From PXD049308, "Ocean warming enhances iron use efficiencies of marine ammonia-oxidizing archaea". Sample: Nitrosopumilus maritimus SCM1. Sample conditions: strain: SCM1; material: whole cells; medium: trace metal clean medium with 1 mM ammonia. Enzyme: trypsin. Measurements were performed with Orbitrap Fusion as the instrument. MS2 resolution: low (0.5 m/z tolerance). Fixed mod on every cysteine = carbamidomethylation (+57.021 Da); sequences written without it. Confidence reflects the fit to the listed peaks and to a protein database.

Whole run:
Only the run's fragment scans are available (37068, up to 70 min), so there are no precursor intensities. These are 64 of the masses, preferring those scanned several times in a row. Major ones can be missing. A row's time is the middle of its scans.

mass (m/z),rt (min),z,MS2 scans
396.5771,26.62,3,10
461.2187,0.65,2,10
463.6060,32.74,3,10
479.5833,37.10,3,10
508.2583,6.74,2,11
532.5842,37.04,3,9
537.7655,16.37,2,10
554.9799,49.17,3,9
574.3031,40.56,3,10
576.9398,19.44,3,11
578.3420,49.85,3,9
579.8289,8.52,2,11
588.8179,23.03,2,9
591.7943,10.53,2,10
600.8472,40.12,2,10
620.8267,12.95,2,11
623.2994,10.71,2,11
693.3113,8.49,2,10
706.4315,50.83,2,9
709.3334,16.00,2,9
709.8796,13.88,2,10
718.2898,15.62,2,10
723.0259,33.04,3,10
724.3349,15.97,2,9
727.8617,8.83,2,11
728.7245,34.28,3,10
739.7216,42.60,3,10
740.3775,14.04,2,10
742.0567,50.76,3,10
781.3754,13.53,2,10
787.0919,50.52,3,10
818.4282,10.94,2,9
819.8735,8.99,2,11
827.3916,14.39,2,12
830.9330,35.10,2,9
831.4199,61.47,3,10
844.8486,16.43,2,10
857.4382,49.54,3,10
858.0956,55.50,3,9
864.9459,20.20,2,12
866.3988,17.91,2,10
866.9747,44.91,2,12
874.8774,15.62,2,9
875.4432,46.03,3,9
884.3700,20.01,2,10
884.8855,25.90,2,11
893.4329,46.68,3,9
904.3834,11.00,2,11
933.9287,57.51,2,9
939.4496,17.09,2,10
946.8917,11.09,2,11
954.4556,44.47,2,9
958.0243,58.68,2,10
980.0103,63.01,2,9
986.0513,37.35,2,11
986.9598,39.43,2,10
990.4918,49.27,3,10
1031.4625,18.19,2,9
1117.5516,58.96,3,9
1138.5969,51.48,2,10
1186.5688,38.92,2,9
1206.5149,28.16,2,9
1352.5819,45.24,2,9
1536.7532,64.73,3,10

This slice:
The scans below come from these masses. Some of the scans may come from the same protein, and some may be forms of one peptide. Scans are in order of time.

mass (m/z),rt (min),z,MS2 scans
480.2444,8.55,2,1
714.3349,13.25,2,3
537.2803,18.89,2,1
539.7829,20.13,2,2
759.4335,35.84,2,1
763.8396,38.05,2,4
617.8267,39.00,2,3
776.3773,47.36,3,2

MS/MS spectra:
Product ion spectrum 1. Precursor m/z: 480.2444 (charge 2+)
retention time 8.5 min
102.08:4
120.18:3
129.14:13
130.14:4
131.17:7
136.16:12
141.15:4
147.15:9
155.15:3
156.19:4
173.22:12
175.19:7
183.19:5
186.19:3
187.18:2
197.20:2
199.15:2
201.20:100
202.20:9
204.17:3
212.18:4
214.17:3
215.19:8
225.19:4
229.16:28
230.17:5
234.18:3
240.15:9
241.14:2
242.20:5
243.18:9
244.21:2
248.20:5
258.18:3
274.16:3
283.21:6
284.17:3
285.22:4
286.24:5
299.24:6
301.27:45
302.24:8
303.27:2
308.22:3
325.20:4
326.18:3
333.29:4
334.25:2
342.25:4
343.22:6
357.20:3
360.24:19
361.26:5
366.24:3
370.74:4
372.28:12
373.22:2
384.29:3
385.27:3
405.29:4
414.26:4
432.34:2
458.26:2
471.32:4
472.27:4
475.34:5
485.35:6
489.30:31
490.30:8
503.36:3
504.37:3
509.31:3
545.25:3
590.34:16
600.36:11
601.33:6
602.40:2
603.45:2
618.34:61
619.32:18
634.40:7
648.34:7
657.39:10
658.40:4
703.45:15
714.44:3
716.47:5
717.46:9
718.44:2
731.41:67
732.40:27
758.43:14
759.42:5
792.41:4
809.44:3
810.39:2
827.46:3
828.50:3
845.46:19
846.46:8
First choice: DIIEEGQR
How sure: 0.99
Fragment annotation: y1 (175.19); a2 (201.20); b2 (229.16); y2-H2O (285.22); y2-NH3 (286.24); y2 (303.27); y3-NH3 (343.22); y3 (360.24); y3 M+1 (361.26); y4 (489.30); y4 M+1 (490.30); b5 (600.36); y5 (618.34); y5 M+1 (619.32); b6 (657.39); b6 M+1 (658.40); y6-NH3 (714.44); y6 (731.41); y6 M+1 (732.40); y7-NH3 (827.46)

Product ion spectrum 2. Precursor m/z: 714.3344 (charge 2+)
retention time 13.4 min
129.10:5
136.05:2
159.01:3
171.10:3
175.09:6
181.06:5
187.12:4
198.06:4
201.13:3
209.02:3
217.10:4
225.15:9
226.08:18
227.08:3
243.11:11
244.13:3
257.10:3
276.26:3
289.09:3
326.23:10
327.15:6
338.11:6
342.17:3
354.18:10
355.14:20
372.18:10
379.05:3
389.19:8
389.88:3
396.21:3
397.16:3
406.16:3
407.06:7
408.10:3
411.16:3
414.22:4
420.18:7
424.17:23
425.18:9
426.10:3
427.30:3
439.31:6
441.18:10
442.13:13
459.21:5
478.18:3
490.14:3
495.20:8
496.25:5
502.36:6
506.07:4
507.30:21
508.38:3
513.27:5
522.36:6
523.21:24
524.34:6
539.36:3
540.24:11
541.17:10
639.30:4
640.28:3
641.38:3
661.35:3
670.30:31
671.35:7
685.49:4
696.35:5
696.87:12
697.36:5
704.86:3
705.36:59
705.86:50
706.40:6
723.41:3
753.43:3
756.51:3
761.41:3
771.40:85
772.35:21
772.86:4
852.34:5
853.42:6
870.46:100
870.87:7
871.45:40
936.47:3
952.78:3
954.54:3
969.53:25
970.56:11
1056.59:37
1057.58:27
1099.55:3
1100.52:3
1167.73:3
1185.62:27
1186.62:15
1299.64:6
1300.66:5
First choice: QNESVVTYSGGMR
How sure: 0.99
Fragment annotation: Imm-Y (136.05); y1 (175.09); b2-H2O (225.15); b2-NH3 (226.08); b2 (243.11); b3-H2O (354.18); b3-NH3 (355.14); b3 (372.18); y4 (420.18); b4-H2O (441.18); b4-NH3 (442.13); b4 (459.21); y5 (507.30); y5 M+1 (508.38); b5-H2O (540.24); b6-H2O (639.30); y6 (670.30); y6 M+1 (671.35); parent-H2O^2 (705.36); y7-H2O (753.43); y7 (771.40); y7 M+1 (772.35); y8-NH3 (853.42); y8 (870.46); y9 (969.53); y9 M+1 (970.56); y10 (1056.59); y10 M+1 (1057.58); y11 (1185.62); y11 M+1 (1186.62); y12 (1299.64); y12 M+1 (1300.66)

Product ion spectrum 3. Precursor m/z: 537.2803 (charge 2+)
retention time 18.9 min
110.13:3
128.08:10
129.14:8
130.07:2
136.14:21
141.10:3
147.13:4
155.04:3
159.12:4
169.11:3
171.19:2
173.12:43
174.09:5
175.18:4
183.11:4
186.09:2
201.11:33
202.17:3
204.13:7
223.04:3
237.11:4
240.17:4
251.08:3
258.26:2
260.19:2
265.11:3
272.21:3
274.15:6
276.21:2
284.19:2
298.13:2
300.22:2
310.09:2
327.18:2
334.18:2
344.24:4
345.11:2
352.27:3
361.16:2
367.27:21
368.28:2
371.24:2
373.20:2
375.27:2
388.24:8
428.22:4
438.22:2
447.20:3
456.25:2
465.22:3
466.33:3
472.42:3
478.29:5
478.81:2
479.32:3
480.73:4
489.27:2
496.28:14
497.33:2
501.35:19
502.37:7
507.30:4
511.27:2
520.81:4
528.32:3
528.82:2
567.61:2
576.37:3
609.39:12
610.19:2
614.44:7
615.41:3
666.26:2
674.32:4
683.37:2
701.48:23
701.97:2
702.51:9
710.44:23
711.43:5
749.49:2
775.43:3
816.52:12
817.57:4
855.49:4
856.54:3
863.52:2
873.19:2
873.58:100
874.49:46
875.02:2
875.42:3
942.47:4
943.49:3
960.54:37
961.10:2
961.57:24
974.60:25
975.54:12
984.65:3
First choice: ISYTIEYGK
How sure: 0.99
Fragment annotation: Imm-Y (136.14); y1 (147.13); a2 (173.12); b2-H2O (183.11); b2 (201.11); y2 (204.13); y3 (367.27); y3 M+1 (368.28); b4-H2O (447.20); b4 (465.22); y4-H2O (478.29); y4 (496.28); y4 M+1 (497.33); y5 (609.39); y5 M+1 (610.19); y6 (710.44); y6 M+1 (711.43); y7-H2O (855.49); y7 (873.58); y7 M+1 (874.49); y8 (960.54)

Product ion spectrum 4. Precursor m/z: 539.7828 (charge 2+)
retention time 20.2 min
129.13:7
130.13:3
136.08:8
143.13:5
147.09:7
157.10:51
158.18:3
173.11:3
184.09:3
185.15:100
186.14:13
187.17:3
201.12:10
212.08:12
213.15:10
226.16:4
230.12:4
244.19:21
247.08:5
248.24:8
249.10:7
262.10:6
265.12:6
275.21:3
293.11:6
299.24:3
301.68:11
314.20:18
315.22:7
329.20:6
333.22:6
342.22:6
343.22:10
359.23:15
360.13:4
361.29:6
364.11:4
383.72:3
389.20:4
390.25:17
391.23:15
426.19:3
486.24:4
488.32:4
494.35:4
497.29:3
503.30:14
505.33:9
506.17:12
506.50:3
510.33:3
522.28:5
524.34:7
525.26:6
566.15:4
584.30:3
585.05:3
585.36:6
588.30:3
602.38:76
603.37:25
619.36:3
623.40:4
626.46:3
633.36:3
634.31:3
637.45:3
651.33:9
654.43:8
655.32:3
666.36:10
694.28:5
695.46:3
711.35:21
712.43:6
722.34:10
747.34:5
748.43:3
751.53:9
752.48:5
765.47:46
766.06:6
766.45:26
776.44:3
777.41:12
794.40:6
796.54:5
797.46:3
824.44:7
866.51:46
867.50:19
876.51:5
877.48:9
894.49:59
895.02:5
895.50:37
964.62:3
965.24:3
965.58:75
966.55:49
First choice: IAEYPNFPK
How sure: 0.99
Fragment annotation: y1-H2O (129.13); Imm-Y (136.08); y1 (147.09); a2 (157.10); b2 (185.15); y2-H2O (226.16); y2 (244.19); y5^2 (301.68); b3 (314.20); y3 (391.23); y4-NH3 (488.32); y4 (505.33); y5-NH3 (585.36); y5 (602.38); y5 M+1 (603.37); y6 (765.47); y7-H2O (876.51); y7-NH3 (877.48); y7 (894.49); y8 (965.58); y8 M+1 (966.55)

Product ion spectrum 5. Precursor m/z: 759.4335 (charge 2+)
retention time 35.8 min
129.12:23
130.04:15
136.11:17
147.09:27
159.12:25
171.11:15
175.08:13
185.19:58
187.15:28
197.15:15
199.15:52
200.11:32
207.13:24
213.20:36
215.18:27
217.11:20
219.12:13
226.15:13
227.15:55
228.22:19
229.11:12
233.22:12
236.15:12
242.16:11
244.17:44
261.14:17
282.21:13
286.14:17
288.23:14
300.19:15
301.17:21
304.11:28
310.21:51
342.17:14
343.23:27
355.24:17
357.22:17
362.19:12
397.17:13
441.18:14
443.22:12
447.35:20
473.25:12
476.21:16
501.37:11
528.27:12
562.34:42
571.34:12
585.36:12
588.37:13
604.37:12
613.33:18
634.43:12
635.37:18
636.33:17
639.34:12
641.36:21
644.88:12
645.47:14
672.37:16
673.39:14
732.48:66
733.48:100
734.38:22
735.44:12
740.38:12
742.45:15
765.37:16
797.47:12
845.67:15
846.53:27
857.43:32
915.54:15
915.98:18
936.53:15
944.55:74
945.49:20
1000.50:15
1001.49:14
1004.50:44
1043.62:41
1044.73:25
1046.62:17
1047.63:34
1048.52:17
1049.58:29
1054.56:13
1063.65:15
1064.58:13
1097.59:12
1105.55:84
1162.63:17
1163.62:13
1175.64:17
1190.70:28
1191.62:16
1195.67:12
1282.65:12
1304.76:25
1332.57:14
First choice: LTLFVSNGTEVIPK
How sure: 0.99
Fragment annotation: y1-H2O (129.12); y1 (147.09); a2 (187.15); b2-H2O (197.15); b2 (215.18); y2-H2O (226.15); y2-NH3 (227.15); y2 (244.17); a3 (300.19); b3-H2O (310.21); y3 (357.22); a4 (447.35); y5 (585.36); y8 (857.43); b9-H2O (915.54); y9 (944.55); y9 M+1 (945.49); y10 (1043.62); y10 M+1 (1044.73); y11 (1190.70); y11 M+1 (1191.62)

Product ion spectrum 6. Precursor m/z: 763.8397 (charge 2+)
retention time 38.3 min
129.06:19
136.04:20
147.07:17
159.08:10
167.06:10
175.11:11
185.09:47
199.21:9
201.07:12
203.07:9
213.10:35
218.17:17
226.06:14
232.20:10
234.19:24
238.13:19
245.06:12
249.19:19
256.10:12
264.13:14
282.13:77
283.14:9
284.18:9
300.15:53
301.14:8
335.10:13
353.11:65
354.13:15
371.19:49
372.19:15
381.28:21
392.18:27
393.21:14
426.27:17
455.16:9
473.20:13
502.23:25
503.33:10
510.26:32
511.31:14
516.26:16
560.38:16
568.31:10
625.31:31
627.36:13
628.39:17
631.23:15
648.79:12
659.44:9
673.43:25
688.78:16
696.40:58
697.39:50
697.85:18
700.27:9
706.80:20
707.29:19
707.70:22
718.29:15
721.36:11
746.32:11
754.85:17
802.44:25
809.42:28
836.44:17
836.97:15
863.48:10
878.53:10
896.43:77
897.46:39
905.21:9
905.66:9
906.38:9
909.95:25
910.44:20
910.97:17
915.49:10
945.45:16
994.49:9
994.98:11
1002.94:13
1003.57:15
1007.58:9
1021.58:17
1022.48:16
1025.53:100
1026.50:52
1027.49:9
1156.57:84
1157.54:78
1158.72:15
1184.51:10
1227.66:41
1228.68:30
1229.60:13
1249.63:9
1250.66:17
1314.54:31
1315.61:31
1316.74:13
First choice: DPSAMESIADEFSK
How sure: 0.99
Fragment annotation: y1 (147.07); a2 (185.09); b2 (213.10); y2 (234.19); b3-H2O (282.13); b3 (300.15); b4-H2O (353.11); b4-H2O M+1 (354.13); b4 (371.19); b4 M+1 (372.19); y3 (381.28); b5 (502.23); b5 M+1 (503.33); y4 (510.26); y4 M+1 (511.31); y5 (625.31); b6 (631.23); y6 (696.40); b7-H2O (700.27); b7 (718.29); parent-H2O^2 (754.85); y7 (809.42); y8 (896.43); y8 M+1 (897.46); y9 (1025.53); y9 M+1 (1026.50); y10 (1156.57); y10 M+1 (1157.54); y11 (1227.66); y11 M+1 (1228.68); y12 (1314.54); y12 M+1 (1315.61)

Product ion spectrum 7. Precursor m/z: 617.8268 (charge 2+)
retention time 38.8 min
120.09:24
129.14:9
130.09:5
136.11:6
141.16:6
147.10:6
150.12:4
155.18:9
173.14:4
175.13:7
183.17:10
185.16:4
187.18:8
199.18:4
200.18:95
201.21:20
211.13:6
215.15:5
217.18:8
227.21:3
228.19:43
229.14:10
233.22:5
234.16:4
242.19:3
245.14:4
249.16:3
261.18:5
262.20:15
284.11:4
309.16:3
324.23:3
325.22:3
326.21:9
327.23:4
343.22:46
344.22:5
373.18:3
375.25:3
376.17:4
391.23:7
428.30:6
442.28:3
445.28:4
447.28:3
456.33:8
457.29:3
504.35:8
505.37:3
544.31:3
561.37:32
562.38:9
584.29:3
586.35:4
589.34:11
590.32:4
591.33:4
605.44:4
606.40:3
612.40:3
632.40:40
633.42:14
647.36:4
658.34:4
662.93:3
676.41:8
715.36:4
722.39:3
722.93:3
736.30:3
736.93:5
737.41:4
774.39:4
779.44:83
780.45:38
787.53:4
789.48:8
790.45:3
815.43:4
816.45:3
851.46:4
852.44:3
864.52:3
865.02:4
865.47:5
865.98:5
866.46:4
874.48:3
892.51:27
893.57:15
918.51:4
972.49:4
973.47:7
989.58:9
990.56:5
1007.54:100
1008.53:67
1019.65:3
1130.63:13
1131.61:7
First choice: NIDIFAGIESR
How sure: 0.99
Fragment annotation: Imm-F (120.09); y1 (175.13); a2 (200.18); b2-NH3 (211.13); b2 (228.19); y2-NH3 (245.14); y2 (262.20); b3-H2O (325.22); b3-NH3 (326.21); b3 (343.22); y3 (391.23); a4 (428.30); b4 (456.33); b4 M+1 (457.29); y4 (504.35); y4 M+1 (505.37); y5-NH3 (544.31); y5 (561.37); y5 M+1 (562.38); b5-NH3 (586.35); y6 (632.40); y6 M+1 (633.42); y7 (779.44); y7 M+1 (780.45); y8-H2O (874.48); y8 (892.51); y8 M+1 (893.57); b9 (973.47); y9-H2O (989.58); y9 (1007.54); y9 M+1 (1008.53)

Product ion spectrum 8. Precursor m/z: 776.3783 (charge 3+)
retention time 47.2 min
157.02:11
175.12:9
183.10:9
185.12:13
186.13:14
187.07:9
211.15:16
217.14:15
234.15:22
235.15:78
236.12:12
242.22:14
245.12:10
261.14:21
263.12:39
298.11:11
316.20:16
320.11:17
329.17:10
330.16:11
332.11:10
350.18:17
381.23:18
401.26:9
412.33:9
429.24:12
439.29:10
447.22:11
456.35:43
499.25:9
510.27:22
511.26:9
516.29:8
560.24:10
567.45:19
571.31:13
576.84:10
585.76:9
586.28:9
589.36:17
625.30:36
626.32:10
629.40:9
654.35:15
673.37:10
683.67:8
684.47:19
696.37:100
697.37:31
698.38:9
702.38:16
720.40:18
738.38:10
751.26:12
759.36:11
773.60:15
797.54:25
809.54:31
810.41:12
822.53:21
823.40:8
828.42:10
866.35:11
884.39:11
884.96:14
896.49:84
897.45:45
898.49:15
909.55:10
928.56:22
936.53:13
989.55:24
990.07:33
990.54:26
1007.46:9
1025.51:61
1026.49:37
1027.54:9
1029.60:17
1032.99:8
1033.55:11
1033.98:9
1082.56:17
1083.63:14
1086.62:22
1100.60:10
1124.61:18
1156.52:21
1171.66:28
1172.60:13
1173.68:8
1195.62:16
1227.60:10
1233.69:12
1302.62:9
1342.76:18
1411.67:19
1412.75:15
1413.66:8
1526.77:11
Against scan 6, this peptide measures about 800.45 Da heavier. Recurring here: scan 6's y4, y5, y6, y7, y8, y9, y10 and y11. Shifted by that mass: scan 6's b3 to 1100.60 (b10 here), b4 to 1171.66 (b11 here), b5 to 1302.62 (b12 here).
First choice: DFSPILKDPSAMESIADEFSK
How sure: 0.99
Fragment annotation: y2-NH3 (217.14); y2 (234.15); a2 (235.15); b2-H2O (245.12); b2 (263.12); b3-H2O (332.11); b3 (350.18); y3 (381.23); b7^2 (401.26); b4-H2O (429.24); b4 (447.22); y4 (510.27); y4 M+1 (511.26); b5 (560.24); b11^2 (586.28); y5 (625.30); y5 M+1 (626.32); b6 (673.37); y6 (696.37); y6 M+1 (697.37); y7 (809.54); y7 M+1 (810.41); y16^2 (884.39); y8 (896.49); y8 M+1 (897.45); b17^2 (909.55); y18^2 (989.55); y9-H2O (1007.46); y9 (1025.51); y9 M+1 (1026.49); y19^2 (1032.99); b10 (1100.60); y10 (1156.52); b11 (1171.66); b11 M+1 (1172.60); y11 (1227.60); b12 (1302.62); y13 (1411.67); y13 M+1 (1412.75); y14 (1526.77)

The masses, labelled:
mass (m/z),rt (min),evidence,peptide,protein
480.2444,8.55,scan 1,DIIEEGQR,apt
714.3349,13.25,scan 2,QNESVVTYSGGMR,Daunorubicin resistance ABC transporter ATPase subunit (A9A185)
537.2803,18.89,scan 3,ISYTIEYGK,apt
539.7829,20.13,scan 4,IAEYPNFPK,apt
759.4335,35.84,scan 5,LTLFVSNGTEVIPK,Daunorubicin resistance ABC transporter ATPase subunit (A9A185)
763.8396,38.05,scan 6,DPSAMESIADEFSK,apt
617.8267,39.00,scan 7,NIDIFAGIESR,apt
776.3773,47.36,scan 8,DFSPILKDPSAMESIADEFSK,apt

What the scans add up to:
- Scans 1, 3, 4, 6, 7 and 8: 6 peptides of Adenine phosphoribosyltransferase (apt, A9A3N4). These scans cover residues 7-15, 22-42, 48-58, 90-98 and 106-113 of its 170 residues.
- Scans 2 and 5: 2 peptides of Daunorubicin resistance ABC transporter ATPase subunit (Nmar_0475, A9A185). These scans cover residues 129-141 and 265-278 of its 333 residues.